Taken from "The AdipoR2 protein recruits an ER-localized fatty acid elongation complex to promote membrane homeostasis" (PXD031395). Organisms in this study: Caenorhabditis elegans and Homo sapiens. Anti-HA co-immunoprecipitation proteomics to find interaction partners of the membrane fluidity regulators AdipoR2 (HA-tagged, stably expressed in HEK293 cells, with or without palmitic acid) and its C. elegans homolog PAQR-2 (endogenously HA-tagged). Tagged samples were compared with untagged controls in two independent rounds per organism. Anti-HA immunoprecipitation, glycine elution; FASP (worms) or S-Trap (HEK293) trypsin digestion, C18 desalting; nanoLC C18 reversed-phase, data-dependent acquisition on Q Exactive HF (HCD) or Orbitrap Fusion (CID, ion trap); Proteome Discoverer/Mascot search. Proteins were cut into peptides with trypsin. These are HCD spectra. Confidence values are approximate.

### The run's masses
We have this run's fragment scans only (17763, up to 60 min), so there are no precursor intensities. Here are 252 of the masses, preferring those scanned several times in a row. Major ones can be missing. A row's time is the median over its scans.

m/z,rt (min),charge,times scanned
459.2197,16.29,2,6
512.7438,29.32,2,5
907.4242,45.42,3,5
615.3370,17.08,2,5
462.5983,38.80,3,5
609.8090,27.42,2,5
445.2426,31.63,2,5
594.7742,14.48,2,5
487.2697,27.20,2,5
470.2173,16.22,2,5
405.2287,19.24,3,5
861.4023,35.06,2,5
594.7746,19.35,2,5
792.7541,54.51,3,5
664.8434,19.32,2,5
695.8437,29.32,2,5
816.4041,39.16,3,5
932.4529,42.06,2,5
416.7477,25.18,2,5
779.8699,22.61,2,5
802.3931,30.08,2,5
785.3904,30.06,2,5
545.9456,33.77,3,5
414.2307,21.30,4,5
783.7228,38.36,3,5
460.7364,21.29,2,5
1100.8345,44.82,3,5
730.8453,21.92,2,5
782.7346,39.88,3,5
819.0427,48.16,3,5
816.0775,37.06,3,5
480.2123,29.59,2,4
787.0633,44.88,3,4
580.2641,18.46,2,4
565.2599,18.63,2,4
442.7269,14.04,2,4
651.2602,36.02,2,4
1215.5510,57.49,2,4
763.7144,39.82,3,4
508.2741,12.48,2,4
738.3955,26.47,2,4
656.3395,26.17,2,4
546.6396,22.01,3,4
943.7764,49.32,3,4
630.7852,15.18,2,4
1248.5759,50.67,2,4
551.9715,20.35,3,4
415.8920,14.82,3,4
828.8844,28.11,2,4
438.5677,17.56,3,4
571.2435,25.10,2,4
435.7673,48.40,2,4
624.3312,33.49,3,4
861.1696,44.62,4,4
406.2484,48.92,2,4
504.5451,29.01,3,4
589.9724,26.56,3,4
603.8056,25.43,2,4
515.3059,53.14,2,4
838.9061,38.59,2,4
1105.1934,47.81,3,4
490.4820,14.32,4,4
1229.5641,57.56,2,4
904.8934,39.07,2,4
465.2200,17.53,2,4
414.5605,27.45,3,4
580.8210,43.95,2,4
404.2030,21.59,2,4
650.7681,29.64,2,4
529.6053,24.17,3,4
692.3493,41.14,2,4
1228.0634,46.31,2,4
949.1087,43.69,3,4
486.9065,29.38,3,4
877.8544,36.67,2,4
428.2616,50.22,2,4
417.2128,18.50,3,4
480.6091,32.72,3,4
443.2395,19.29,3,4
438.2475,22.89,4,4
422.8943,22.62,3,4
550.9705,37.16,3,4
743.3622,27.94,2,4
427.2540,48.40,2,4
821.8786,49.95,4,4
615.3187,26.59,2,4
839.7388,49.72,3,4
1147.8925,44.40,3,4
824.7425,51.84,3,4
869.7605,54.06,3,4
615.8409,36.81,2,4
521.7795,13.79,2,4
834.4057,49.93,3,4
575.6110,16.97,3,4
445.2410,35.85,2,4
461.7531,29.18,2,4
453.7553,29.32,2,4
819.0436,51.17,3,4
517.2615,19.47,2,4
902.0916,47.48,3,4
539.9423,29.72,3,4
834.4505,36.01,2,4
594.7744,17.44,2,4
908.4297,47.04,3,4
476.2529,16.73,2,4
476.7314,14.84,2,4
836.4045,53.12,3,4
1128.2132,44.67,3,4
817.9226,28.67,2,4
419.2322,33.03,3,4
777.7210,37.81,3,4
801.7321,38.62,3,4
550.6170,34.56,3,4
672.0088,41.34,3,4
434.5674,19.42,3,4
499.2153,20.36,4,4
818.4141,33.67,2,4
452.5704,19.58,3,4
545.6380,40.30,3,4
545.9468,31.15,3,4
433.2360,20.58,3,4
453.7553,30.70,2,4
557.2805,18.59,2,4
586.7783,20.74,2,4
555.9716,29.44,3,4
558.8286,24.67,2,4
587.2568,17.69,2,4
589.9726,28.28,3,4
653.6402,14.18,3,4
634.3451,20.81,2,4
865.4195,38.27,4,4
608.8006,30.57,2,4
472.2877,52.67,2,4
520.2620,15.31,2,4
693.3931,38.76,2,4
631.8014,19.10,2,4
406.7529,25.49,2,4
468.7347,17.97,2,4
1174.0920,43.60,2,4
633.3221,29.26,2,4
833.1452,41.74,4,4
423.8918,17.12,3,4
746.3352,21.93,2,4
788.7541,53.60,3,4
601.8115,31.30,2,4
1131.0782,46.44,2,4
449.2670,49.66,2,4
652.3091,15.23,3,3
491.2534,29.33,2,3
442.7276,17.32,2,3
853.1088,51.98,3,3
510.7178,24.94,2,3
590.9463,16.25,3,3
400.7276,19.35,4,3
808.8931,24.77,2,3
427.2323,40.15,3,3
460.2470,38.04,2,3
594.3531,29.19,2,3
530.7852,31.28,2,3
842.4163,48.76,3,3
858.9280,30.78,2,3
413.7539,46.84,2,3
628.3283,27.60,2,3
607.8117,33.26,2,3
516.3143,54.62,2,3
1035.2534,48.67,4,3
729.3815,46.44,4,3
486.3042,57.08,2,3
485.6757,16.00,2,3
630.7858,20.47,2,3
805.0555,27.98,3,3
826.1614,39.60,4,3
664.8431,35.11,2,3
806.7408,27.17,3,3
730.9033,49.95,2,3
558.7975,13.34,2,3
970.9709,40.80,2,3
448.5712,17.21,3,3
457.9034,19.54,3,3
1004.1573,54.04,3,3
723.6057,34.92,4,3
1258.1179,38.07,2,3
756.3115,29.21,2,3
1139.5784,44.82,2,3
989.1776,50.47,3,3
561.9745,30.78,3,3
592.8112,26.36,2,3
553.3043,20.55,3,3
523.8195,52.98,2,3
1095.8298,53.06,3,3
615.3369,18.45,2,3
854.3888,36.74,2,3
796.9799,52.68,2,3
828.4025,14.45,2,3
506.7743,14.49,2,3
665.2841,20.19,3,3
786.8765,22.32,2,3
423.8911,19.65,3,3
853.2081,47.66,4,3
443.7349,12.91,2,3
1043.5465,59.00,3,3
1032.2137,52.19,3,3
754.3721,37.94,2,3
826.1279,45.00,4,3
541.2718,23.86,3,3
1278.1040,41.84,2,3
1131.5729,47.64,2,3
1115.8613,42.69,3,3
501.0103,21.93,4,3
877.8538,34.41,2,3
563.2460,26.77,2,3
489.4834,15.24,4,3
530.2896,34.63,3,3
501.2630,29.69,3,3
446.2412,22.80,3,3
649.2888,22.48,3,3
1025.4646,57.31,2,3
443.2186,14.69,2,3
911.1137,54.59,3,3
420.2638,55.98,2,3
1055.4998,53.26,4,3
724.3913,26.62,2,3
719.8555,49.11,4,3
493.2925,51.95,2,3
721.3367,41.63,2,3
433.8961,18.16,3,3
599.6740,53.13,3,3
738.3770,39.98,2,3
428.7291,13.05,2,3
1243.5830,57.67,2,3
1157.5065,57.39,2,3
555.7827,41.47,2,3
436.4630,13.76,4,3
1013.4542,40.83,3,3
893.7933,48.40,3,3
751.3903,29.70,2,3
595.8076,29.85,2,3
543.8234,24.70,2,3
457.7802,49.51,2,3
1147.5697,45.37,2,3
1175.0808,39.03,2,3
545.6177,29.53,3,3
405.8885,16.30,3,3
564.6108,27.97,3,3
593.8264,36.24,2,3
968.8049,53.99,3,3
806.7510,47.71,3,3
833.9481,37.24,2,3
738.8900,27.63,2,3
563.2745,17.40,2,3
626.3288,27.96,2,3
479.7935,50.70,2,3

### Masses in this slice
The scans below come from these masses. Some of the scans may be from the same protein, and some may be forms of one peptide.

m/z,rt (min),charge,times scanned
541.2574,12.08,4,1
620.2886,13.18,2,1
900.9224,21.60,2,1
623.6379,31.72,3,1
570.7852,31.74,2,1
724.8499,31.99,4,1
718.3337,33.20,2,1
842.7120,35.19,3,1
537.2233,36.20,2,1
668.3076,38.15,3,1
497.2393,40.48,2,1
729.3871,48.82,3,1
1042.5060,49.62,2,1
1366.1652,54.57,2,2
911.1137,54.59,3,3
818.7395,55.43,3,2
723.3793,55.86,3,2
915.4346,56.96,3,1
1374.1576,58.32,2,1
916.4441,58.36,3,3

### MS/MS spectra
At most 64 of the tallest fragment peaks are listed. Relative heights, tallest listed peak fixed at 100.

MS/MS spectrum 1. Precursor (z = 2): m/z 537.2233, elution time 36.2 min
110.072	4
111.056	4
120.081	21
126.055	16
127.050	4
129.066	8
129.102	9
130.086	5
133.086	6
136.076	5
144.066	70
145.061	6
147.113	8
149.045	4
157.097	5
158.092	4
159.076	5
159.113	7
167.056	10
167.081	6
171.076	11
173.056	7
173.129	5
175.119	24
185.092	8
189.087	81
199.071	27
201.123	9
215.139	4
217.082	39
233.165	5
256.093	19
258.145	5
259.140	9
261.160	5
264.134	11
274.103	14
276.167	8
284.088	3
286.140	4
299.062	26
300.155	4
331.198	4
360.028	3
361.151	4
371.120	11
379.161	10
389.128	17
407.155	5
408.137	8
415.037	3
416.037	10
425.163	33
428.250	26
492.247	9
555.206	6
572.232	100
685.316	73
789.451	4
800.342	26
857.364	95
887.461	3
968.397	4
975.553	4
Likeliest peptide: DTGDIFC[Methylthio]TR
Confidence: almost certain, 99%
Fragment assignments: imm(F) = 120.08, int(GD-28) = 145.06, y1-17 = 158.09, int(TG) = 159.08, int(GD) = 173.06, y1 = 175.12, a2 = 189.09, b2-18 = 199.07, b2 = 217.08, int(IF-28) = 233.17, b3-18 = 256.09, y2-17 = 259.14, int(IF) = 261.16, b3 = 274.10, y2 = 276.17, int(GDI) = 286.14, b4-18 = 371.12, b4 = 389.13, y3-18 = 407.16, y3-17 = 408.14, y3 = 425.16, y4-17 = 555.21, y4 = 572.23, y5 = 685.32, y6 = 800.34, y7 = 857.36

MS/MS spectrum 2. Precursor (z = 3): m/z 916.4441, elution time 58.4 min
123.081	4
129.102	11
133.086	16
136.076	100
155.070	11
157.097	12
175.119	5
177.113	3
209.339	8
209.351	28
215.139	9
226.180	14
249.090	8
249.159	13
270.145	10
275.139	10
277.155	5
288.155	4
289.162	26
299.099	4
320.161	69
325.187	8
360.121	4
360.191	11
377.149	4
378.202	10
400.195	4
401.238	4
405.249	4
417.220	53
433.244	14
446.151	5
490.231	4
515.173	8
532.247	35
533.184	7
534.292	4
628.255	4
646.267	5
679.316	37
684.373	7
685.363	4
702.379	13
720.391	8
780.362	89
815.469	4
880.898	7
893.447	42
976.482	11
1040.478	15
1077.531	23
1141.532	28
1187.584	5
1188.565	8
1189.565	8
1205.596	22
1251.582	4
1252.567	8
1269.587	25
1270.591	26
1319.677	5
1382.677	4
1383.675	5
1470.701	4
Likeliest peptide: GVYITSVLSEDNSIQTM[Oxidation]ITFDQGGR
Confidence: almost certain, 99%
Fragment assignments: a2 = 129.10, imm(Y) = 136.08, b2 = 157.10, y1 = 175.12, int(IT) = 215.14, int(TM[Oxidation]) = 249.09, int(YI-28) = 249.16, int(TSV-18) = 270.15, int(YI) = 277.16, int(TSV) = 288.16, y3 = 289.16, b3 = 320.16, int(YIT-18) = 360.19, int(QTM[Oxidation]) = 377.15, int(YIT) = 378.20, y4-17 = 400.20, int(ITSV) = 401.24, a4 = 405.25, y4 = 417.22, b4 = 433.24, int(SEDN) = 446.15, int(IQTM[Oxidation]) = 490.23, y5 = 532.25, b5 = 534.29, y6 = 679.32, b7-18 = 702.38, b7 = 720.39, y7 = 780.36, b8-18 = 815.47, y8 = 893.45, y9-64 = 976.48, y9 = 1040.48, y10-64 = 1077.53, y10 = 1141.53, y11-64 = 1205.60, y11-18 = 1251.58, y11-17 = 1252.57, y11 = 1269.59, y11 iso1 = 1270.59, y12 = 1382.68, y12 iso1 = 1383.68

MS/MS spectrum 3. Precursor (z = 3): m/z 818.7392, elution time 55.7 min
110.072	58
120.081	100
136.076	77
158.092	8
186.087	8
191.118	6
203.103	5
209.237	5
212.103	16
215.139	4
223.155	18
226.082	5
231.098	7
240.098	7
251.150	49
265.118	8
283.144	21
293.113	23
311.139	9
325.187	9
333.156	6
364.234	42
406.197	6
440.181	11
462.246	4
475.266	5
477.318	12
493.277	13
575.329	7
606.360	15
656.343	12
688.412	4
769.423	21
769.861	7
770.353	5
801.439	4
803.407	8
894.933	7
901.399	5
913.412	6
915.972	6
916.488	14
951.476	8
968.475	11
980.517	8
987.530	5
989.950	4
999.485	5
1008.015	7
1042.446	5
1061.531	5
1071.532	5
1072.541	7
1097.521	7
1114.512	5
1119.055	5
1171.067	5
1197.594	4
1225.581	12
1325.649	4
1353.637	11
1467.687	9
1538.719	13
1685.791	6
Likeliest peptide: unassigned

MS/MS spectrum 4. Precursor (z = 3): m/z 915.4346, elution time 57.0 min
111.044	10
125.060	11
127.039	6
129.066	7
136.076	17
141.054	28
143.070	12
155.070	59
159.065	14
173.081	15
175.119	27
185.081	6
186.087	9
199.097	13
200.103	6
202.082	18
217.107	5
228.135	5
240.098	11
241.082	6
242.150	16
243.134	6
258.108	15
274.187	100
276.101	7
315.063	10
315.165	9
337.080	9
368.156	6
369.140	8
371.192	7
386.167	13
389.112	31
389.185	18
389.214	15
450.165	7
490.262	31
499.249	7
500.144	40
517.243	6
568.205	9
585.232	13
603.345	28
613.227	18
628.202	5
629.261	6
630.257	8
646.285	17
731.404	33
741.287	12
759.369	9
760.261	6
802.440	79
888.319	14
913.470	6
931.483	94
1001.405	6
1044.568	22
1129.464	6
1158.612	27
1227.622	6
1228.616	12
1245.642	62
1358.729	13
Likeliest peptide: YC[Trioxidation]GQLQM[Oxidation]IQEQISNLEAQITDVR
Confidence: highly likely, 90%
Fragment assignments: imm(Y) = 136.08, y1 = 175.12, int(GQ) = 186.09, int(AQ) = 200.10, int(SN) = 202.08, int(NL) = 228.14, int(QE-18) = 240.10, int(QL) = 242.15, int(LE) = 243.13, int(QE) = 258.11, y2 = 274.19, int(QM[Oxidation]) = 276.10, b2 = 315.06, int(ISN) = 315.17, int(C[Trioxidation]GQ) = 337.08, int(QEQ-18) = 368.16, int(IQE) = 371.19, int(QEQ) = 386.17, int(LQM[Oxidation]) = 389.19, y3 = 389.21, int(C[Trioxidation]GQL) = 450.17, y4 = 490.26, int(IQEQ) = 499.25, b4 = 500.14, int(QLQM[Oxidation]) = 517.24, a5 = 585.23, y5 = 603.35, b5 = 613.23, y6 = 731.40, b6 = 741.29, y7 = 802.44, b7 = 888.32, y8-18 = 913.47, y8 = 931.48, b8 = 1001.41, y9 = 1044.57, b9 = 1129.46, y10 = 1158.61, y11-18 = 1227.62, y11-17 = 1228.62, y11 = 1245.64, y12 = 1358.73

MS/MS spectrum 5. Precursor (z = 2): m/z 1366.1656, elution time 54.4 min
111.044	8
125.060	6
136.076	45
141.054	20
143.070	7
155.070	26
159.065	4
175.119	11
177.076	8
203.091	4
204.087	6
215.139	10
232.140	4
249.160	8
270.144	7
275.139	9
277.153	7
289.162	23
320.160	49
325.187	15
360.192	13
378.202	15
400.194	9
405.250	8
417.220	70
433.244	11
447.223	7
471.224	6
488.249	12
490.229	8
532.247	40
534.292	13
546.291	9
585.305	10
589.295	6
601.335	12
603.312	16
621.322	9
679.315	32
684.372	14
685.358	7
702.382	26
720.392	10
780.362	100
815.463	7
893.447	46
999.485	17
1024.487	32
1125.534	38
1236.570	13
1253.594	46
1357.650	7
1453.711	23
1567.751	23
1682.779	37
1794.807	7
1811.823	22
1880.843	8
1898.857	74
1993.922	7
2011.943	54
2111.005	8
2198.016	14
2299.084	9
Relative to scan 2, the neutral mass is about 15.99 Da lighter. The peaks in common include scan 2's b7, y1, y3, y4, y5, y6, y7 and y8. Moved by the same mass: scan 2's y9 to 1024.49, y10 to 1125.53, y11 to 1253.59.
Likeliest peptide: GVYITSVLSEDNSIQTMITFDQGGR
Confidence: almost certain, 99%
Fragment assignments: imm(Y) = 136.08, y1 = 175.12, int(IT) = 215.14, y2 = 232.14, int(YI-28) = 249.16, int(YI) = 277.15, y3 = 289.16, b3 = 320.16, int(YIT-18) = 360.19, int(YIT) = 378.20, y4-17 = 400.19, a4 = 405.25, y4 = 417.22, b4 = 433.24, y5 = 532.25, b5 = 534.29, b6-18 = 603.31, b6 = 621.32, y6 = 679.32, b7-18 = 702.38, b7 = 720.39, y7 = 780.36, b8-18 = 815.46, y8 = 893.45, y9 = 1024.49, y10 = 1125.53, y11-17 = 1236.57, y11 = 1253.59, precursor-17(2+) = 1357.65, y13 = 1453.71, y14 = 1567.75, y15 = 1682.78, y16-17 = 1794.81, y16 = 1811.82, y17-18 = 1880.84, y17 = 1898.86, y18-18 = 1993.92, y18 = 2011.94, y19 = 2111.01, y21 = 2299.08

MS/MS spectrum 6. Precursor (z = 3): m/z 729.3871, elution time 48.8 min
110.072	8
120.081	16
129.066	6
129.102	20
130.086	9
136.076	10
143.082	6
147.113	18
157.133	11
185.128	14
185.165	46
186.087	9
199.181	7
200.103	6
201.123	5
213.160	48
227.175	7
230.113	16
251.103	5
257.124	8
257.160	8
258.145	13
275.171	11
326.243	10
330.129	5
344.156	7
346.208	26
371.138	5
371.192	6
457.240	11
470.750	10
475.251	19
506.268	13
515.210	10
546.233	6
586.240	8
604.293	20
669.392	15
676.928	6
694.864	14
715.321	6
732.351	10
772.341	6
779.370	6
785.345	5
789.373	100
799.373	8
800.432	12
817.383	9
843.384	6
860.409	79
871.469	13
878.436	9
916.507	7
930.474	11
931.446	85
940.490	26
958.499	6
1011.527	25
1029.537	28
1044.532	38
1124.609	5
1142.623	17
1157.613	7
Likeliest peptide: no peptide assigned

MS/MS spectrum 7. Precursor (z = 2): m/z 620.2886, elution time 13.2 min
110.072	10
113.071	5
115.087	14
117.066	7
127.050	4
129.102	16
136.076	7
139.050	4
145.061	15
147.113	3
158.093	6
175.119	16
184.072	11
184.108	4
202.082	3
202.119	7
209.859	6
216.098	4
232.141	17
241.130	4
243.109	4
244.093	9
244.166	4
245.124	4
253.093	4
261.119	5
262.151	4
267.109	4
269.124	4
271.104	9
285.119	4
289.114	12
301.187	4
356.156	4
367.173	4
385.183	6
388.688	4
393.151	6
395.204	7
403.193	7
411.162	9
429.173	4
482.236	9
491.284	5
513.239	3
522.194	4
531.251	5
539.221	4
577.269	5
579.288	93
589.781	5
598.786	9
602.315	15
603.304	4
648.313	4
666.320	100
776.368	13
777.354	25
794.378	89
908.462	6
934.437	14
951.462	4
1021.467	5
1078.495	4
Likeliest peptide: GSGSR[Deamidated]QSPSYGR
Confidence: highly likely, 90%
Fragment assignments: a2 = 117.07, b2-18 = 127.05, imm(Y) = 136.08, b2 = 145.06, y1-17 = 158.09, y1 = 175.12, b3-18 = 184.07, b3 = 202.08, int(QS) = 216.10, y2 = 232.14, int(SR[Deamidated]) = 245.12, a4 = 261.12, b4-18 = 271.10, b4 = 289.11, y7-18(2+) = 388.69, y3 = 395.20, b5-17 = 429.17, y4 = 482.24, y5 = 579.29, y6-18 = 648.31, y6 = 666.32, y7-18 = 776.37, y7-17 = 777.35, y7 = 794.38, y8-17 = 934.44, y8 = 951.46, y9-17 = 1021.47, y10-17 = 1078.50

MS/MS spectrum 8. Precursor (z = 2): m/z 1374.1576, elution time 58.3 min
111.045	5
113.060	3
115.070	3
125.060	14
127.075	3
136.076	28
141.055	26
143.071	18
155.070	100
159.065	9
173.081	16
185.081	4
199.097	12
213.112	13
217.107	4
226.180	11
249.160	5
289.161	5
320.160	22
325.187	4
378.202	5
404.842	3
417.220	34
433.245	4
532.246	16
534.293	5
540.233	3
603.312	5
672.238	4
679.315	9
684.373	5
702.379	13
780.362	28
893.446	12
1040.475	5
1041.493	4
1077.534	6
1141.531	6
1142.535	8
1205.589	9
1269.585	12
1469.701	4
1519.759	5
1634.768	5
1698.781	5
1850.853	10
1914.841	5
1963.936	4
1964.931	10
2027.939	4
The same neutral mass as scan 2, at another charge and at about the same time. Shared peaks include scan 2's y4, y5, y6, y7, y8, y9, y10 and y11.
Likeliest peptide: GVYITSVLSEDNSIQTM[Oxidation]ITFDQGGR
Confidence: almost certain, 99%
Fragment assignments: imm(Y) = 136.08, y3 = 289.16, b3 = 320.16, int(YIT) = 378.20, y4 = 417.22, b4 = 433.25, y5 = 532.25, b5 = 534.29, b6-18 = 603.31, y6 = 679.32, b7-18 = 702.38, y7 = 780.36, y8 = 893.45, y9 = 1040.48, y10-64 = 1077.53, y10 = 1141.53, y22-18(2+) = 1205.59, y11 = 1269.59, y13 = 1469.70, y15-64 = 1634.77, y15 = 1698.78, y17-64 = 1850.85, y17 = 1914.84, y18-64 = 1963.94, y18 = 2027.94

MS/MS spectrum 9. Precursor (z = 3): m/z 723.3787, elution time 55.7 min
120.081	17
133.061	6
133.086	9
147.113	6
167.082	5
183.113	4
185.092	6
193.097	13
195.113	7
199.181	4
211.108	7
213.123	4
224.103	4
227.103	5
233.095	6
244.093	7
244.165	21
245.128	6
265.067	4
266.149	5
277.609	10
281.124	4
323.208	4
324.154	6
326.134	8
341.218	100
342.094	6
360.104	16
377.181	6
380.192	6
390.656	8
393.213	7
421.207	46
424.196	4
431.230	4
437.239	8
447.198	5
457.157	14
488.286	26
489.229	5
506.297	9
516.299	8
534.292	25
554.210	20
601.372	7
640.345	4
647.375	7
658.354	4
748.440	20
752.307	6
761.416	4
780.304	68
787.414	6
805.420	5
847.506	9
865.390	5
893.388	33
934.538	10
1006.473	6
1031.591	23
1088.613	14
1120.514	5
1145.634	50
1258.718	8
Likeliest peptide: VPPC[Methylthio]AAPDLLGGPSVFIFPPK
Confidence: almost certain, 99%
Fragment assignments: imm(F) = 120.08, y1 = 147.11, int(PS-18) = 167.08, int(PS) = 185.09, int(PP) = 195.11, y2 = 244.17, int(FP) = 245.13, y3-18 = 323.21, y3 = 341.22, int(PSVF) = 431.23, y4 = 488.29, y9(2+) = 516.30, y5 = 601.37, y6 = 748.44, y7 = 847.51, y8 = 934.54, y9 = 1031.59, y10 = 1088.61, y11 = 1145.63, y12 = 1258.72

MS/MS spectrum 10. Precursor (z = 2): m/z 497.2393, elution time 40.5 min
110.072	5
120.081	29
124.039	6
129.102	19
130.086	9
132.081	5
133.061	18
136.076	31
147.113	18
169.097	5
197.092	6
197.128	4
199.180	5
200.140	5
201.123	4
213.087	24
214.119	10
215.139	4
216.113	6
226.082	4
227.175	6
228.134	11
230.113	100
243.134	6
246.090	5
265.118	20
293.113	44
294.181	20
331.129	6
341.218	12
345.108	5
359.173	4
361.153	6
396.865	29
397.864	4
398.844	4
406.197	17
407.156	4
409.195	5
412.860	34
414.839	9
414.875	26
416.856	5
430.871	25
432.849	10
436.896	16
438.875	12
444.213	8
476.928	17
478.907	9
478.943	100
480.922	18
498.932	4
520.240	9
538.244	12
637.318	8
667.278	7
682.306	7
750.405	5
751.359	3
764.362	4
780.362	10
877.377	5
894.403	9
Likeliest peptide: VNLEEC[Methylthio]LK
Confidence: highly likely, 90%
Fragment assignments: y1-18 = 129.10, y1-17 = 130.09, y1 = 147.11, b2-17 = 197.09, b2 = 214.12, y3 = 409.20, y5 = 667.28, y6 = 780.36, y7-17 = 877.38, y7 = 894.40

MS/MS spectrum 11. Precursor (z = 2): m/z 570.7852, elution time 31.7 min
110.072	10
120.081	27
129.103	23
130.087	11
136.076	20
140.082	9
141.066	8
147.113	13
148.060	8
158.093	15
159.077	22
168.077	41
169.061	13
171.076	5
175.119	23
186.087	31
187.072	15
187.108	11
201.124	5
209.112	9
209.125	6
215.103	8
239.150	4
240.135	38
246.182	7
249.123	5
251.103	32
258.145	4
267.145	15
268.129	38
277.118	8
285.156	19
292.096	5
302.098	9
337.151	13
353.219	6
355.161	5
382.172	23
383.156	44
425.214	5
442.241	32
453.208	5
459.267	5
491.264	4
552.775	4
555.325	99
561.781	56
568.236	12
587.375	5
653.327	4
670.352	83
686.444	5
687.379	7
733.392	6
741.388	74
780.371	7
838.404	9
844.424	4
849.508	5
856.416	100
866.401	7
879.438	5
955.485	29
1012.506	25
Likeliest peptide: no confident match

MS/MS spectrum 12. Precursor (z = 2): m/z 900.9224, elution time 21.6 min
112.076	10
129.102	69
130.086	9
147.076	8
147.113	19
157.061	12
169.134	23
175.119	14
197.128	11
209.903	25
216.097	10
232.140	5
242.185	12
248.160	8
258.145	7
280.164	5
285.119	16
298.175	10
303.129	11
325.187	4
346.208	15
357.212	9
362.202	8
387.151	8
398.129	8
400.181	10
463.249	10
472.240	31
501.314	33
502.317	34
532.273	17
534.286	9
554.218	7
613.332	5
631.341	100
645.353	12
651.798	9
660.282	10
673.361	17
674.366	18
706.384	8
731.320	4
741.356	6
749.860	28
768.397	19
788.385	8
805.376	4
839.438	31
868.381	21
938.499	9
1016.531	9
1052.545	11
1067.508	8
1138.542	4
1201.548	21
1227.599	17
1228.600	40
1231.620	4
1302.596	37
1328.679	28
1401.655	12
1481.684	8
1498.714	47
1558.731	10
Likeliest peptide: SSQPVTC[Methylthio]NVAHPATNTK
Confidence: almost certain, 99%
Fragment assignments: y1-18 = 129.10, y1-17 = 130.09, a2 = 147.08, y1 = 147.11, b2-18 = 157.06, int(PV-28) = 169.13, int(PV) = 197.13, int(SQ) = 216.10, y2 = 248.16, int(PVT-18) = 280.16, b3-18 = 285.12, int(PVT) = 298.18, b3 = 303.13, int(QPV) = 325.19, y3 = 362.20, b4 = 400.18, y4 = 463.25, y5 = 534.29, y6-18 = 613.33, y6 = 631.34, y12(2+) = 651.80, int(PVTC[Methylthio]NV) = 660.28, y14(2+) = 749.86, y7 = 768.40, y15-17(2+) = 805.38, y8 = 839.44, y9 = 938.50, y10 = 1052.55, y11 = 1201.55, y12 = 1302.60, y13 = 1401.66, y14-17 = 1481.68, y14 = 1498.71

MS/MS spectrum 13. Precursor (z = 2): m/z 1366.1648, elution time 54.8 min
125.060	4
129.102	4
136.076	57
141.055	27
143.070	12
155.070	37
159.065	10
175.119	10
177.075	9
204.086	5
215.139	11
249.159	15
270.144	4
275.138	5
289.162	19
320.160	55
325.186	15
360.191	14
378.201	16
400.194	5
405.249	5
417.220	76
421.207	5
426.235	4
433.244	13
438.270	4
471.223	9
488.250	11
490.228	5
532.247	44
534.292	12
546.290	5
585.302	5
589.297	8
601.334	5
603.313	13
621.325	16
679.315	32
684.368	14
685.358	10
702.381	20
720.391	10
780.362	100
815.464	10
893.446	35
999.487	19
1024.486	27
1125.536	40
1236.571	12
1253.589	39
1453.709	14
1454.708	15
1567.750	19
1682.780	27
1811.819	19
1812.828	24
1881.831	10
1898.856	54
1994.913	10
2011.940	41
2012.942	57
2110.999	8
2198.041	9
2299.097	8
Same precursor as scan 5 and at about the same time. Shared peaks include that scan's y13, y14, y15, y16, y17, y18, y19 and y21.
Likeliest peptide: GVYITSVLSEDNSIQTMITFDQGGR
Confidence: almost certain, 99%
Fragment assignments: a2 = 129.10, imm(Y) = 136.08, y1 = 175.12, int(IT) = 215.14, y3 = 289.16, b3 = 320.16, int(YIT-18) = 360.19, int(YIT) = 378.20, y4-17 = 400.19, a4 = 405.25, y4 = 417.22, b4 = 433.24, y5 = 532.25, b5 = 534.29, b6-18 = 603.31, b6 = 621.33, y6 = 679.32, b7-18 = 702.38, b7 = 720.39, y7 = 780.36, b8-18 = 815.46, y8 = 893.45, y9 = 1024.49, y10 = 1125.54, y11-17 = 1236.57, y11 = 1253.59, y13 = 1453.71, y13 iso1 = 1454.71, y14 = 1567.75, y15 = 1682.78, y16 = 1811.82, y16 iso1 = 1812.83, y17-17 = 1881.83, y17 = 1898.86, y18-17 = 1994.91, y18 = 2011.94, y18 iso1 = 2012.94, y19 = 2111.00, y20 = 2198.04, y21 = 2299.10

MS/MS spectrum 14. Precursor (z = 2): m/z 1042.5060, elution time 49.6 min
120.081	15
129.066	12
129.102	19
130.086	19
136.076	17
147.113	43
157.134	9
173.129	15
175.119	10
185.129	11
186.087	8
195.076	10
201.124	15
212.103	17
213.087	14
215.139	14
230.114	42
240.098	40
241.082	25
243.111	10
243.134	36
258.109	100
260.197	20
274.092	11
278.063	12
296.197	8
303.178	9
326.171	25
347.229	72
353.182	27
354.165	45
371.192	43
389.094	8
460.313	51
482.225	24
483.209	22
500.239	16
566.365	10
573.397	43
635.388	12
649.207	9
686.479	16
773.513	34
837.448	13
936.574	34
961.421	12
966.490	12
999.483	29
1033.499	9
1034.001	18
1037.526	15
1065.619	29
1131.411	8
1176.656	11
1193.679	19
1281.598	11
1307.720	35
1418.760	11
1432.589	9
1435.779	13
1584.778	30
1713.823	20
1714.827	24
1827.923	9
Likeliest peptide: QEIEC[Methylthio]QNQEYSLLLSIK
Confidence: almost certain, 99%
Fragment assignments: y1-18 = 129.10, y1-17 = 130.09, imm(Y) = 136.08, y1 = 147.11, int(SL-28) = 173.13, int(SL) = 201.12, int(EI-28) = 215.14, a2 = 230.11, b2-18 = 240.10, b2-17 = 241.08, int(QN) = 243.11, int(EI) = 243.13, b2 = 258.11, y2 = 260.20, int(C[Methylthio]Q) = 278.06, y3 = 347.23, b3-18 = 353.18, b3-17 = 354.17, b3 = 371.19, y4 = 460.31, b4-18 = 482.23, b4-17 = 483.21, b4 = 500.24, y5 = 573.40, y6 = 686.48, y7 = 773.51, y8 = 936.57, precursor-18(2+) = 1033.50, precursor-17(2+) = 1034.00, y9 = 1065.62, b9-17 = 1131.41, y10-17 = 1176.66, y10 = 1193.68, y11 = 1307.72, y12-17 = 1418.76, y12 = 1435.78, y13 = 1584.78, y14 = 1713.82, y14 iso1 = 1714.83

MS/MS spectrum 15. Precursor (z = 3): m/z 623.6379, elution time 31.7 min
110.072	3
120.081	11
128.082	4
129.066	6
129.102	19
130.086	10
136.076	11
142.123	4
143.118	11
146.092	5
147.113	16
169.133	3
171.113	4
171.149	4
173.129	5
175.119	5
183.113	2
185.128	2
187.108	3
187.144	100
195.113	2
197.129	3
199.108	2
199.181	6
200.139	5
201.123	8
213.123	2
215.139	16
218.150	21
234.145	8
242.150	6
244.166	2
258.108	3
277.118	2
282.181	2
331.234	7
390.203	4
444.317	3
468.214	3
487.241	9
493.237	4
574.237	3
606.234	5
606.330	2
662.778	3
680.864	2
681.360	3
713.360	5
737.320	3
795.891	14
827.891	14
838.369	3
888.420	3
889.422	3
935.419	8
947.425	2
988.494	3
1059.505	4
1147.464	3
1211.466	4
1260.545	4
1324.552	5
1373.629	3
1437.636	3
Likeliest peptide: TLNDM[Oxidation]RQEYEQ[Deamidated]LIAK
Confidence: about even, 45%
Alternatives: TLNDM[Oxidation]RQ[Deamidated]EYEQLIAK - about even, 40%; something else - less likely, 15%
These differ only in where the modification sits.
Fragment assignments for the leading candidate: y1-18 = 129.10, y1-17 = 130.09, imm(Y) = 136.08, y1 = 147.11, int(IA) = 185.13, a2 = 187.14, b2-18 = 197.13, y2-18 = 200.14, y2-17 = 201.12, b2 = 215.14, y2 = 218.15, int(QE) = 258.11, y3 = 331.23, y4 = 444.32, y11-64(2+) = 681.36, y11(2+) = 713.36, y13-64(2+) = 795.89, y13(2+) = 827.89

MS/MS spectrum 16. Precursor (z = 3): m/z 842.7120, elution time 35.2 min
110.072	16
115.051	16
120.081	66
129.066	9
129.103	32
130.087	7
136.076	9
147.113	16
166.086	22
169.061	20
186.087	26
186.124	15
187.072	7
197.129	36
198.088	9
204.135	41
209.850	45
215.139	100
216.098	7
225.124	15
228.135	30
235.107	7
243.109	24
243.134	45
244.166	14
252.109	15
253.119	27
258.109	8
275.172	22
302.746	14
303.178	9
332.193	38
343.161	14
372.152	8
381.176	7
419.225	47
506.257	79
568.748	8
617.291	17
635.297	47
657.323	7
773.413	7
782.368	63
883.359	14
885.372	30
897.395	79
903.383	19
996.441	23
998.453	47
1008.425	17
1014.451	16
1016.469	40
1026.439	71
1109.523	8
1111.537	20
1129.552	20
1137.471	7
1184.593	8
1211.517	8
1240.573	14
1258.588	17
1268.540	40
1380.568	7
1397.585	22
Likeliest peptide: EIETYH[Oxidation]NLLEGGQEDFESSGAGK
Confidence: more likely than not, 70%
Alternatives: something else - less likely, 30%
Fragment assignments: imm(H) = 110.07, int(GG) = 115.05, imm(F) = 120.08, int(GA) = 129.07, y1-18 = 129.10, y1-17 = 130.09, imm(Y) = 136.08, y1 = 147.11, int(EG-18) = 169.06, int(GQ) = 186.09, y2-18 = 186.12, int(EG) = 187.07, int(SGA-18) = 198.09, y2 = 204.14, a2 = 215.14, int(SGA) = 216.10, b2-18 = 225.12, int(NL) = 228.14, int(GGQ) = 243.11, b2 = 243.13, int(QE) = 258.11, y3 = 275.17, y4 = 332.19, int(EGGQ) = 372.15, y5 = 419.23, y6 = 506.26, y11-18(2+) = 568.75, y7-18 = 617.29, y7 = 635.30, y8 = 782.37, b7-18 = 885.37, y9 = 897.40, b7 = 903.38, b8-18 = 998.45, y10-18 = 1008.43, b8 = 1016.47, y10 = 1026.44, b9-18 = 1111.54, b9 = 1129.55, y11-17 = 1137.47, y12 = 1211.52, b10 = 1258.59, y13 = 1268.54, y14-17 = 1380.57, y14 = 1397.59

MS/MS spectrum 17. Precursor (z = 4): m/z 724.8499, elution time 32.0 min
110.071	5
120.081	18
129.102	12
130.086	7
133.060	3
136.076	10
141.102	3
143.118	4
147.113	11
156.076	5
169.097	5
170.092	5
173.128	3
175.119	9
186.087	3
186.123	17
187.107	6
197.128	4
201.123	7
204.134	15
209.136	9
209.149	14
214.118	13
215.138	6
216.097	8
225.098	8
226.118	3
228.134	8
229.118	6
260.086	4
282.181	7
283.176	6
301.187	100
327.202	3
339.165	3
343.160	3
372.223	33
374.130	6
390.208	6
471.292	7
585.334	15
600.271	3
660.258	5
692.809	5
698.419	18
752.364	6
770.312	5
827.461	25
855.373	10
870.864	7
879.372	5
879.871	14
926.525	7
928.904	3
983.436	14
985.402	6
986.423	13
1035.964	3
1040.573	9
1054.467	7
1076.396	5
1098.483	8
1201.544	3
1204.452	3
Likeliest peptide: N[Deamidated]HKEEMSQLTGQNSGDVNVEINVAPGK
Confidence: highly likely, 90%
Fragment assignments: imm(H) = 110.07, y1-18 = 129.10, y1-17 = 130.09, int(AP-28) = 141.10, y1 = 147.11, int(AP) = 169.10, int(GQ) = 186.09, y2-18 = 186.12, y2-17 = 187.11, int(LT-18) = 197.13, int(VE-28) = 201.12, y2 = 204.13, int(VN) = 214.12, int(LT) = 215.14, int(SQ) = 216.10, a2 = 225.10, int(APG) = 226.12, int(IN) = 228.13, int(VE) = 229.12, int(SGD) = 260.09, y3-18 = 283.18, y3 = 301.19, int(INV) = 327.20, int(NVE) = 343.16, y4 = 372.22, int(NSGD) = 374.13, y5 = 471.29, y6 = 585.33, b10(2+) = 600.27, b12(2+) = 692.81, y7 = 698.42, b6 = 770.31, y8 = 827.46, b16-17(2+) = 870.86, b16(2+) = 879.37, y9 = 926.53, b17(2+) = 928.90, b8 = 985.40, y10 = 1040.57, b9 = 1098.48

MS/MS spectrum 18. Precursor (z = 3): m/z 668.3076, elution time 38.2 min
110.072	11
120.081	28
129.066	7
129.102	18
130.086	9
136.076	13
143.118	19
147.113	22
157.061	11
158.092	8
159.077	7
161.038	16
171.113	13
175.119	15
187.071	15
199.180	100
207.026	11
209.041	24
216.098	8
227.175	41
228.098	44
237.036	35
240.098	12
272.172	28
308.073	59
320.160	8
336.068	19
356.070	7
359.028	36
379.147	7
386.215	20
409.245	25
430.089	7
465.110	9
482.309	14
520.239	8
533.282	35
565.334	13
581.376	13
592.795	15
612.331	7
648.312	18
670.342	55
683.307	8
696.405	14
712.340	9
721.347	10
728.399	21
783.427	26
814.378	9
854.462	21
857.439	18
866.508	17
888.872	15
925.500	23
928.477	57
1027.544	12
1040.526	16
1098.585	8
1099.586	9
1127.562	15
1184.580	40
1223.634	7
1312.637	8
Likeliest peptide: LLC[Methylthio]GEEQGSDAALHFNPR
Confidence: almost certain, 99%
Fragment assignments: imm(H) = 110.07, imm(F) = 120.08, y1-17 = 158.09, int(GE-28) = 159.08, y1 = 175.12, int(GE) = 187.07, a2 = 199.18, int(C[Methylthio]G) = 207.03, b2 = 227.18, y2 = 272.17, int(C[Methylthio]GE) = 336.07, y3 = 386.22, int(C[Methylthio]GEE) = 465.11, y4 = 533.28, y11(2+) = 592.80, y12-17(2+) = 648.31, y5 = 670.34, y13-18(2+) = 712.34, y13(2+) = 721.35, y6 = 783.43, y15(2+) = 814.38, y7 = 854.46, y16(2+) = 888.87, y8 = 925.50, y9 = 1040.53, y10 = 1127.56, y11 = 1184.58, y12 = 1312.64

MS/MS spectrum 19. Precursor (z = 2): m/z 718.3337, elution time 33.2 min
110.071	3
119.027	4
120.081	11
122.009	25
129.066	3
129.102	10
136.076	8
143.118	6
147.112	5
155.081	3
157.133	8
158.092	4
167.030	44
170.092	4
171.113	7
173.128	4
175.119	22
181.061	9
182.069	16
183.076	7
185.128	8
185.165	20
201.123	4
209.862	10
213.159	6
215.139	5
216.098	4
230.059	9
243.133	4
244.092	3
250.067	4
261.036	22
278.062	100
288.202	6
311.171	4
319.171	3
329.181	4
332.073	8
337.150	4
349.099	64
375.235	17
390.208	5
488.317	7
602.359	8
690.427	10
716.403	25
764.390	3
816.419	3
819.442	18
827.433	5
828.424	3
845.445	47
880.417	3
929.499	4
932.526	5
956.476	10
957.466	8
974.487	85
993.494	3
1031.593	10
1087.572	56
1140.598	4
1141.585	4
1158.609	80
Likeliest peptide: C[Methylthio]QALEENNLSLR
Confidence: almost certain, 99%
Fragment assignments: a1 = 122.01, int(AL-28) = 157.13, y1-17 = 158.09, int(LS-28) = 173.13, y1 = 175.12, int(AL) = 185.13, int(LS) = 201.12, int(LE-28) = 215.14, int(EN-28) = 216.10, int(LE) = 243.13, int(EN) = 244.09, a2 = 250.07, b2-17 = 261.04, b2 = 278.06, y2 = 288.20, b3-17 = 332.07, b3 = 349.10, y3 = 375.24, y4 = 488.32, y5 = 602.36, y6 = 716.40, y7-18 = 827.43, y7-17 = 828.42, y7 = 845.45, y8-18 = 956.48, y8-17 = 957.47, y8 = 974.49, y9 = 1087.57, y10-18 = 1140.60, y10-17 = 1141.59, y10 = 1158.61

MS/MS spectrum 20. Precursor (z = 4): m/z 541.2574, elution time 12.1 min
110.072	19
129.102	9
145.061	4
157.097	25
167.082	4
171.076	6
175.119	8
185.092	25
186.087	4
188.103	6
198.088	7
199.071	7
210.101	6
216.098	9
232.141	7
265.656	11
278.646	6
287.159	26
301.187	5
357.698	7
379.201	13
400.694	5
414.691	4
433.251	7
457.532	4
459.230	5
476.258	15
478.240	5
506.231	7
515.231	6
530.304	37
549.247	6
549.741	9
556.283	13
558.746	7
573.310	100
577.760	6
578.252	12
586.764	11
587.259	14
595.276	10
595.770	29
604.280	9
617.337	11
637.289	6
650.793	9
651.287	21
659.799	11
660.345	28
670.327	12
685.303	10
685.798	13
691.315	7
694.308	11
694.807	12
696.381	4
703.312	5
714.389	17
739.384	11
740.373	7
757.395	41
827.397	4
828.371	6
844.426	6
Likeliest peptide: QSLGHGQHGSGSGQSPSPSR[Deamidated]GR
Confidence: about even, 40%
Alternatives: something else - about even, 60%
Fragment assignments: imm(H) = 110.07, int(GS) = 145.06, int(SP-28) = 157.10, int(SP-18) = 167.08, y1 = 175.12, int(SP) = 185.09, int(GQ) = 186.09, a2 = 188.10, b2-18 = 198.09, b2-17 = 199.07, b2 = 216.10, y2 = 232.14, y5-17(2+) = 278.65, y5(2+) = 287.16, a3 = 301.19, y7(2+) = 379.20, b8-17(2+) = 414.69, y4-17 = 459.23, y4 = 476.26, b5-17 = 506.23, b11-17(2+) = 515.23, y5-17 = 556.28, b12-17(2+) = 558.75, y5 = 573.31, b13-18(2+) = 586.76, b13-17(2+) = 587.26, b13(2+) = 595.77, b14-18(2+) = 650.79, b14-17(2+) = 651.29, b14(2+) = 659.80, y6 = 660.35, b7-17 = 691.32, b15-18(2+) = 694.31, b15-17(2+) = 694.81, b15(2+) = 703.31, y7-18 = 739.38, y7-17 = 740.37, y7 = 757.40, b8-18 = 827.40, b8-17 = 828.37, y8 = 844.43

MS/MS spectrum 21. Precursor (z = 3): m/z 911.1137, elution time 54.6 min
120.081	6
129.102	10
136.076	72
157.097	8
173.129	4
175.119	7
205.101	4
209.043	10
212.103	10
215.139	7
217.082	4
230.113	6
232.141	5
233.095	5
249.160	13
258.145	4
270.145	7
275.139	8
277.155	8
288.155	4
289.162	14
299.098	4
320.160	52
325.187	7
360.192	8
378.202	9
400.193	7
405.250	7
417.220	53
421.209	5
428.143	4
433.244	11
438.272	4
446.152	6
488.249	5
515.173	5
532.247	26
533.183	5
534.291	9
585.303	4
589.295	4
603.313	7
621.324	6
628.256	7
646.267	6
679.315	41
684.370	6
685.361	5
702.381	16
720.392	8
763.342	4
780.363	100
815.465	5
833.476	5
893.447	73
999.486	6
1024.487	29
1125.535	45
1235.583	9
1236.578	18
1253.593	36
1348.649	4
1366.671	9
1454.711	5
Same neutral mass as scan 5, in a different charge state and at about the same time. Recurring here: that scan's y4, y5, y6, y7, y8, y9, y10 and y11.
Likeliest peptide: GVYITSVLSEDNSIQTMITFDQGGR
Confidence: almost certain, 99%
Fragment assignments: imm(F) = 120.08, a2 = 129.10, imm(Y) = 136.08, b2 = 157.10, y1 = 175.12, int(TM-28) = 205.10, int(QT-18) = 212.10, int(IT) = 215.14, int(SE) = 217.08, int(QT) = 230.11, y2 = 232.14, int(TM) = 233.10, int(YI-28) = 249.16, int(TSV-18) = 270.15, int(YI) = 277.16, int(TSV) = 288.16, y3 = 289.16, b3 = 320.16, int(YIT-18) = 360.19, int(YIT) = 378.20, y4-17 = 400.19, a4 = 405.25, y4 = 417.22, b4 = 433.24, int(SEDN) = 446.15, y5 = 532.25, b5 = 534.29, b6-18 = 603.31, b6 = 621.32, y6 = 679.32, b7-18 = 702.38, b7 = 720.39, y7-17 = 763.34, y7 = 780.36, b8-18 = 815.47, b8 = 833.48, y8 = 893.45, y9 = 1024.49, y10 = 1125.54, y11-18 = 1235.58, y11-17 = 1236.58, y11 = 1253.59, y12 = 1366.67

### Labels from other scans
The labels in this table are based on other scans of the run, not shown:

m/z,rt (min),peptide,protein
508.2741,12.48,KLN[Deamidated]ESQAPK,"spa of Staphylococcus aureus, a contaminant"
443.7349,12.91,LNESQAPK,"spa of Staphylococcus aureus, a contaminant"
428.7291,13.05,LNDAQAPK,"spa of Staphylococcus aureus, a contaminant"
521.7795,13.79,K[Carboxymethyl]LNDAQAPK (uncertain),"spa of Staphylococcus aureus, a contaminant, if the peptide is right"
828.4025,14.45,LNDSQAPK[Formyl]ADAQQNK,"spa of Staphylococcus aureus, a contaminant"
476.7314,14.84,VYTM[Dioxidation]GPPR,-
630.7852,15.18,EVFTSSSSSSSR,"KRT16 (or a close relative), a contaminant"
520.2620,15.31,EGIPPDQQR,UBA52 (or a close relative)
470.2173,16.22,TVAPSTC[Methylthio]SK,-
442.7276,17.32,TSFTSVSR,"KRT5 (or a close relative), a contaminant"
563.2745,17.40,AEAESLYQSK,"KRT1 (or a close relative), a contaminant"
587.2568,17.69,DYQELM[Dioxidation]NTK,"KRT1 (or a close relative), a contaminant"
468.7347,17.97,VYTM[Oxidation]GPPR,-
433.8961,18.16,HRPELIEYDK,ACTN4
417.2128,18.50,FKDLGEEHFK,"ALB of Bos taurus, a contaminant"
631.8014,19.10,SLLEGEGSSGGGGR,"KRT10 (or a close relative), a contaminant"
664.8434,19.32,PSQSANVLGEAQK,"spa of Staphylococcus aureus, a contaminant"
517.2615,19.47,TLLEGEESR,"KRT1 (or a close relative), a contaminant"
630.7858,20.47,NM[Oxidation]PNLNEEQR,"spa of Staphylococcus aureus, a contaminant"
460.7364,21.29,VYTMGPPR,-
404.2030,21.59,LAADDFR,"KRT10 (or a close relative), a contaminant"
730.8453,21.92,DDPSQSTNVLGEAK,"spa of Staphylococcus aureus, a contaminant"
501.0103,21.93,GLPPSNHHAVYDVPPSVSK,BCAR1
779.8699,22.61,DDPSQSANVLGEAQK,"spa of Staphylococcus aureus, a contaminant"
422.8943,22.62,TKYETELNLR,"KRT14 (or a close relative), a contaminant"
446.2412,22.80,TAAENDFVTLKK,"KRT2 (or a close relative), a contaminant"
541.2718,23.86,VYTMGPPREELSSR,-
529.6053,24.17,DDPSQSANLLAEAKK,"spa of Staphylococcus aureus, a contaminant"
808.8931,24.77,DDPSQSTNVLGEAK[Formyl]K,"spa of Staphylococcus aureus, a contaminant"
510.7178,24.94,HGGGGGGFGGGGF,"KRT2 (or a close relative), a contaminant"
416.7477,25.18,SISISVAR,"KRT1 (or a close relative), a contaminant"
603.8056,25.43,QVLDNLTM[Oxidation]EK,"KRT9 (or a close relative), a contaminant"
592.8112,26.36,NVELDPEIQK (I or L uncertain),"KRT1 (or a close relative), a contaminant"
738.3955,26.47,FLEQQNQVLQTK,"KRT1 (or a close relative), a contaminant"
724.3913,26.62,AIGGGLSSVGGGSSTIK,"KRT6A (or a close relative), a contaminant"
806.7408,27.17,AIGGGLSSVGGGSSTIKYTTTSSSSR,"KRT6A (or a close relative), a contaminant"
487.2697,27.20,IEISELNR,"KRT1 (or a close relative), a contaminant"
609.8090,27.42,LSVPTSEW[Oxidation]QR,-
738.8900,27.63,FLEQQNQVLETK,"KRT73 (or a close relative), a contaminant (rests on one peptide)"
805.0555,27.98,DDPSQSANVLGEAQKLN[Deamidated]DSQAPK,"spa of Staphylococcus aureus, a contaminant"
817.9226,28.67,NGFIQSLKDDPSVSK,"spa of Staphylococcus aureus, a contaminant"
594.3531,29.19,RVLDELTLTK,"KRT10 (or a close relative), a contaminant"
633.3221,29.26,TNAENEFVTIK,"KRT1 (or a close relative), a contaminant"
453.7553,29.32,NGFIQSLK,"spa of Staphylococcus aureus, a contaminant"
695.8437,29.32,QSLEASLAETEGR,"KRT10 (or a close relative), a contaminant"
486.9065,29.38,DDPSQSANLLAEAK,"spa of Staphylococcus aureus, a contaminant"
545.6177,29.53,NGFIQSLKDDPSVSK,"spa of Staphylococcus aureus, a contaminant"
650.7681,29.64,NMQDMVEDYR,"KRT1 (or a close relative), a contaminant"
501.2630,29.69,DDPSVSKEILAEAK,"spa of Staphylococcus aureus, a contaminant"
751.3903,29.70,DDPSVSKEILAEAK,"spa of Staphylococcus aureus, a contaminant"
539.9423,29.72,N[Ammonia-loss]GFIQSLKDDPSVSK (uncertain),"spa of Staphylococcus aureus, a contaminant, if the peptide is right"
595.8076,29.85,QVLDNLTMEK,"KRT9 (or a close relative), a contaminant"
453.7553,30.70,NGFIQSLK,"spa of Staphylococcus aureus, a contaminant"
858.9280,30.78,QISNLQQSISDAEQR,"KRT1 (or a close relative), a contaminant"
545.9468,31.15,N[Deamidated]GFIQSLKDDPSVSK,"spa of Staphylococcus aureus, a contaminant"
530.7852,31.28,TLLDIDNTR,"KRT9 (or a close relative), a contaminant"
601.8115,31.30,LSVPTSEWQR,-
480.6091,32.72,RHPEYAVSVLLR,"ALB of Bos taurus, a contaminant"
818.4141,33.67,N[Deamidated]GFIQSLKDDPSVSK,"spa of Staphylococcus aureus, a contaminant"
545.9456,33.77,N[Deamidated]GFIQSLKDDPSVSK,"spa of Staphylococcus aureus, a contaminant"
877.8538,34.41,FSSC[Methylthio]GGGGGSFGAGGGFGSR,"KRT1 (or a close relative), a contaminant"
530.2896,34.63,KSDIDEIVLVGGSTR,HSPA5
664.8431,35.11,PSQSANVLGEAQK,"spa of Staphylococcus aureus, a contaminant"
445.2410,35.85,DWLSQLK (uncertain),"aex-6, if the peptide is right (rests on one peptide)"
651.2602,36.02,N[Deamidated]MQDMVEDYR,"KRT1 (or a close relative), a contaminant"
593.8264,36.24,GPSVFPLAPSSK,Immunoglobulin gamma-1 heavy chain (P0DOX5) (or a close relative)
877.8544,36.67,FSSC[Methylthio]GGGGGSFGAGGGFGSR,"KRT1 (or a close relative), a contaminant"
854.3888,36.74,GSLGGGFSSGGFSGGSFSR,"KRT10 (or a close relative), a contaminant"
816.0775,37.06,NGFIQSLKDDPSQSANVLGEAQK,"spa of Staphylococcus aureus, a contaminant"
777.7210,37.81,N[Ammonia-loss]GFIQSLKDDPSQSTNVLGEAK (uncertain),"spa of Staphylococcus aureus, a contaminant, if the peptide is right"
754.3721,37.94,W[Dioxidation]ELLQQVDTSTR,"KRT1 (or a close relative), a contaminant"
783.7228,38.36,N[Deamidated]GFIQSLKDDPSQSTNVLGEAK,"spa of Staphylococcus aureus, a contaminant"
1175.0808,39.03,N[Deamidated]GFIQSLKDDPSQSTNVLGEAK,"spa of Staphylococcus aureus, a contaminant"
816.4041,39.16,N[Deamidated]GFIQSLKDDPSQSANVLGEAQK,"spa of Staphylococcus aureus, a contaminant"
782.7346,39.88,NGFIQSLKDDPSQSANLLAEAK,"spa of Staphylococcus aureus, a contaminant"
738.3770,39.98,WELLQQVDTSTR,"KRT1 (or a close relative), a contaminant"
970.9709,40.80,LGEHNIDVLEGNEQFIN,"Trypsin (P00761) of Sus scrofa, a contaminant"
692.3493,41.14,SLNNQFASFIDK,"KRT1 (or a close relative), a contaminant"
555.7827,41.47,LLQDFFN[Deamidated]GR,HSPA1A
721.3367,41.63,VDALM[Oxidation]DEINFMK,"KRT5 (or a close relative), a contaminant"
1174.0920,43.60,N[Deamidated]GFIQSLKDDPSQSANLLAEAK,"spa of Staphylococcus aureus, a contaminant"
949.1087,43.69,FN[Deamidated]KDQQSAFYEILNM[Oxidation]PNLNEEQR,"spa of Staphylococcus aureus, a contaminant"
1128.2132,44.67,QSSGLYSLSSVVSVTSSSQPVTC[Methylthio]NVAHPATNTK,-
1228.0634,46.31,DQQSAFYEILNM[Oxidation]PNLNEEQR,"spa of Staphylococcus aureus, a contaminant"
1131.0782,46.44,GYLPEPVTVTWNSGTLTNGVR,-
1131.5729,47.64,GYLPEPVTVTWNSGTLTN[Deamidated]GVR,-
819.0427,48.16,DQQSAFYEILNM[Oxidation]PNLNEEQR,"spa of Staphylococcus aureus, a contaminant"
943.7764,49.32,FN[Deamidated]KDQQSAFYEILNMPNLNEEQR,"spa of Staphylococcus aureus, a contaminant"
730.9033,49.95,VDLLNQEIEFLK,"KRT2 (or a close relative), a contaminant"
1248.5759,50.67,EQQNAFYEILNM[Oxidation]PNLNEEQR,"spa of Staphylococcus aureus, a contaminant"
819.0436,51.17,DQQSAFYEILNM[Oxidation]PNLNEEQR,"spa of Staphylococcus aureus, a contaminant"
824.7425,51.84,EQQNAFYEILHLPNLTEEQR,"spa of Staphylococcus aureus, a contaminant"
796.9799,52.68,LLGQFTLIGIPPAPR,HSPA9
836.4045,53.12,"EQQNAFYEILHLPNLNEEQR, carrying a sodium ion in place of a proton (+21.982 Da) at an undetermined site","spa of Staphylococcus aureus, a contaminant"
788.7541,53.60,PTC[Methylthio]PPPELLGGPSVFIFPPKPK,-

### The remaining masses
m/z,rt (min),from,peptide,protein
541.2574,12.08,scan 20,QSLGHGQHGSGSGQSPSPSR[Deamidated]GR (only a guess),"HRNR, a contaminant, if the peptide is right"
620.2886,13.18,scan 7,GSGSR[Deamidated]QSPSYGR,"HRNR, a contaminant"
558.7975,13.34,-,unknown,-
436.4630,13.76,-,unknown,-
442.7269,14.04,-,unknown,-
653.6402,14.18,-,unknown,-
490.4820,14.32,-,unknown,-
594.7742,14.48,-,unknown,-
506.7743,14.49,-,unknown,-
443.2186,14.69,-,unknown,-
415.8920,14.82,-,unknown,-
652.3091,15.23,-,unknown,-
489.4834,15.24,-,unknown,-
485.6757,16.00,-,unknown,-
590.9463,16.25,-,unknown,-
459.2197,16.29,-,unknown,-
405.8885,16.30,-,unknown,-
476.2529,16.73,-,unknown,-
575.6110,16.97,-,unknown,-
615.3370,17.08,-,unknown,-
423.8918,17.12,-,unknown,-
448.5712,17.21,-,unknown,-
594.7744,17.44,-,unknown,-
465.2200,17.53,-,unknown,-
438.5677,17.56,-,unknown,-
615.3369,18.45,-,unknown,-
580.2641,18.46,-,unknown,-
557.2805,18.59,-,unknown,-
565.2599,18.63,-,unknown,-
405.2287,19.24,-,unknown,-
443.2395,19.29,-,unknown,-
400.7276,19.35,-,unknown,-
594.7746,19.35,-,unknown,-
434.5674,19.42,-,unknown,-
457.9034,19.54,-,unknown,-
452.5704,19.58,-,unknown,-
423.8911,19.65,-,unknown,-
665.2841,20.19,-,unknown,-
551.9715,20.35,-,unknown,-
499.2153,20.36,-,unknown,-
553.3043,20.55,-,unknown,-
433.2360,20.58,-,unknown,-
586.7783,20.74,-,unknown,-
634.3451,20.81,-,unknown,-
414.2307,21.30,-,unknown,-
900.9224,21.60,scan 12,SSQPVTC[Methylthio]NVAHPATNTK,-
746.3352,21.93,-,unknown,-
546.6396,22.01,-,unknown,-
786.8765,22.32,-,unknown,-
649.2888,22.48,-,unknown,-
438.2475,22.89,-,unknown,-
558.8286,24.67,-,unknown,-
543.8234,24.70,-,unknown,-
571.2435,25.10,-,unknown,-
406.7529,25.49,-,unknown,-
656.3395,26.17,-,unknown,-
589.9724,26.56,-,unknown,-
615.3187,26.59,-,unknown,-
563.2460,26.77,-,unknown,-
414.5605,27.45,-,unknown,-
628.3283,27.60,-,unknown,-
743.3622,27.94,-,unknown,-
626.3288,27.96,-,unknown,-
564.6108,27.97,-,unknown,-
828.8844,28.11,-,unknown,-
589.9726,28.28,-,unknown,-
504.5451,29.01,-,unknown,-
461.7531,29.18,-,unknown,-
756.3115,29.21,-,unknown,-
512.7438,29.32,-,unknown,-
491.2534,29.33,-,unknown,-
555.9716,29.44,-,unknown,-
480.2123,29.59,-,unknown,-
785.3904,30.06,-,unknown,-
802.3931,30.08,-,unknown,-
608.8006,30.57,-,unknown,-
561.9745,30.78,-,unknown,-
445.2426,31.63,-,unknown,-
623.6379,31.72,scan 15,TLNDM[Oxidation]RQEYEQ[Deamidated]LIAK (site uncertain),"KRT9 (or a close relative), a contaminant"
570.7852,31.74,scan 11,unknown,-
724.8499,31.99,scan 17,N[Deamidated]HKEEMSQLTGQNSGDVNVEINVAPGK,"KRT9 (or a close relative), a contaminant"
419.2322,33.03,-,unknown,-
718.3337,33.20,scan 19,C[Methylthio]QALEENNLSLR,POF1B
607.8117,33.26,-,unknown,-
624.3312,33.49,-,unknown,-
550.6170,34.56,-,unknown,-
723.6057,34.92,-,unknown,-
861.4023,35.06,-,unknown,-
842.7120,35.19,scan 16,EIETYH[Oxidation]NLLEGGQEDFESSGAGK (uncertain),"KRT9 (or a close relative), a contaminant, if the peptide is right"
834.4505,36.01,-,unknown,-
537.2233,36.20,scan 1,DTGDIFC[Methylthio]TR,"DSC1, a contaminant"
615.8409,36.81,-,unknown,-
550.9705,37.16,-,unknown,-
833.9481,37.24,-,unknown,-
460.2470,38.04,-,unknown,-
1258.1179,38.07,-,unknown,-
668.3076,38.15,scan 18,LLC[Methylthio]GEEQGSDAALHFNPR,LGALS7
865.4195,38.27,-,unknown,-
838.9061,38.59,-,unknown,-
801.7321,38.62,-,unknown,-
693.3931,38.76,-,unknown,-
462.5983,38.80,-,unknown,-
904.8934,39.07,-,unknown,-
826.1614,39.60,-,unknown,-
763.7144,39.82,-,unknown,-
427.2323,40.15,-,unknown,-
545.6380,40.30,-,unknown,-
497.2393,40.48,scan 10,VNLEEC[Methylthio]LK,"DSC1, a contaminant"
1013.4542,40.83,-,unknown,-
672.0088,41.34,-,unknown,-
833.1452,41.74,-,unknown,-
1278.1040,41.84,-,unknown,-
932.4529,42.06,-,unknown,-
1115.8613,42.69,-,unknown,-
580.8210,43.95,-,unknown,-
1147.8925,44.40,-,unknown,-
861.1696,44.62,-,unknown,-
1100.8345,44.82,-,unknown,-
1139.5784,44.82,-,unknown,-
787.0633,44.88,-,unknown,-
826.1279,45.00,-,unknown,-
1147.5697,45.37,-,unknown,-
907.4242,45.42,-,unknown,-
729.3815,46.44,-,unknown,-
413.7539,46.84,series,"probably an ethoxylated polymer, in a series with steps of C2H4O",-
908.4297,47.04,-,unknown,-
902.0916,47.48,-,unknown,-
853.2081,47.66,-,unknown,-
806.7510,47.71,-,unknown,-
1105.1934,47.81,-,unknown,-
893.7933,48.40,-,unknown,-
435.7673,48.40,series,"probably an ethoxylated polymer, in a series with steps of C2H4O",-
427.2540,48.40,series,"probably an ethoxylated polymer, in a series with steps of C2H4O",-
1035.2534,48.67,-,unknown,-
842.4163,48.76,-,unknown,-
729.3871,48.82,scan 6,unknown,-
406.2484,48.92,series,"probably an ethoxylated polymer, in a series with steps of C2H4O",-
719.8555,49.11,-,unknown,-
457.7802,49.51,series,"probably an ethoxylated polymer, in a series with steps of C2H4O",-
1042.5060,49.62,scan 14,QEIEC[Methylthio]QNQEYSLLLSIK,"KRT9 (or a close relative), a contaminant"
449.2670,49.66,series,"probably an ethoxylated polymer, in a series with steps of C2H4O",-
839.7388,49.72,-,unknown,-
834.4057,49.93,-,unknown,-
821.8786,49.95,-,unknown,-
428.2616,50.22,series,"probably an ethoxylated polymer, in a series with steps of C2H4O",-
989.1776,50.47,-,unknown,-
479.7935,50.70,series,"probably an ethoxylated polymer, in a series with steps of C2H4O",-
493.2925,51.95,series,"probably an ethoxylated polymer, in a series with steps of C2H4O",-
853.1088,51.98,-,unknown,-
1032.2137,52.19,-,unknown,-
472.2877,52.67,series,"probably an ethoxylated polymer, in a series with steps of C2H4O",-
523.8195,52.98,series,"probably an ethoxylated polymer, in a series with steps of C2H4O",-
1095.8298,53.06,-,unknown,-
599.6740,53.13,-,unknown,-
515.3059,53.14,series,"probably an ethoxylated polymer, in a series with steps of C2H4O",-
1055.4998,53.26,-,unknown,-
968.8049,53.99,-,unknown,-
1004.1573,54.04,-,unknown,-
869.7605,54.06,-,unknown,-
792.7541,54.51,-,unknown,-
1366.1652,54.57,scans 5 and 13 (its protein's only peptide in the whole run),GVYITSVLSEDNSIQTMITFDQGGR,SORT1 (rests on one peptide)
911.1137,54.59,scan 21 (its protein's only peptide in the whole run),GVYITSVLSEDNSIQTMITFDQGGR,SORT1 (rests on one peptide)
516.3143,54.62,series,"probably an ethoxylated polymer, in a series with steps of C2H4O",-
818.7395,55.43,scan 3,unknown,-
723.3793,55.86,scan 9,VPPC[Methylthio]AAPDLLGGPSVFIFPPK,-
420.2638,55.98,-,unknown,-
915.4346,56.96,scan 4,YC[Trioxidation]GQLQM[Oxidation]IQEQISNLEAQITDVR,"KRT9 (or a close relative), a contaminant"
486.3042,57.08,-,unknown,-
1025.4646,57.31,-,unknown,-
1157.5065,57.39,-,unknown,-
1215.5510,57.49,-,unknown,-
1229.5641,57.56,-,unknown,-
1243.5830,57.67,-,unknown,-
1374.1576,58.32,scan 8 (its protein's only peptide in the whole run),GVYITSVLSEDNSIQTM[Oxidation]ITFDQGGR,SORT1 (rests on one peptide)
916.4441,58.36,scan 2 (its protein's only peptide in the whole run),GVYITSVLSEDNSIQTM[Oxidation]ITFDQGGR,SORT1 (rests on one peptide)
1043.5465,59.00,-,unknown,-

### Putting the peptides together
- Scans 1 and 10: 2 peptides of Desmocollin-1 (DSC1, Q08554), a common contaminant. These scans cover residues 50-57 and 190-198 of its 894 residues.
- Scans 4, 14, 15 and 17: 4 peptides of Keratin, type I cytoskeletal 9 (KRT9, P35527), a common contaminant. These scans cover residues 291-317, 322-336 and 405-444 of its 623 residues. Scan 16 may belong here too.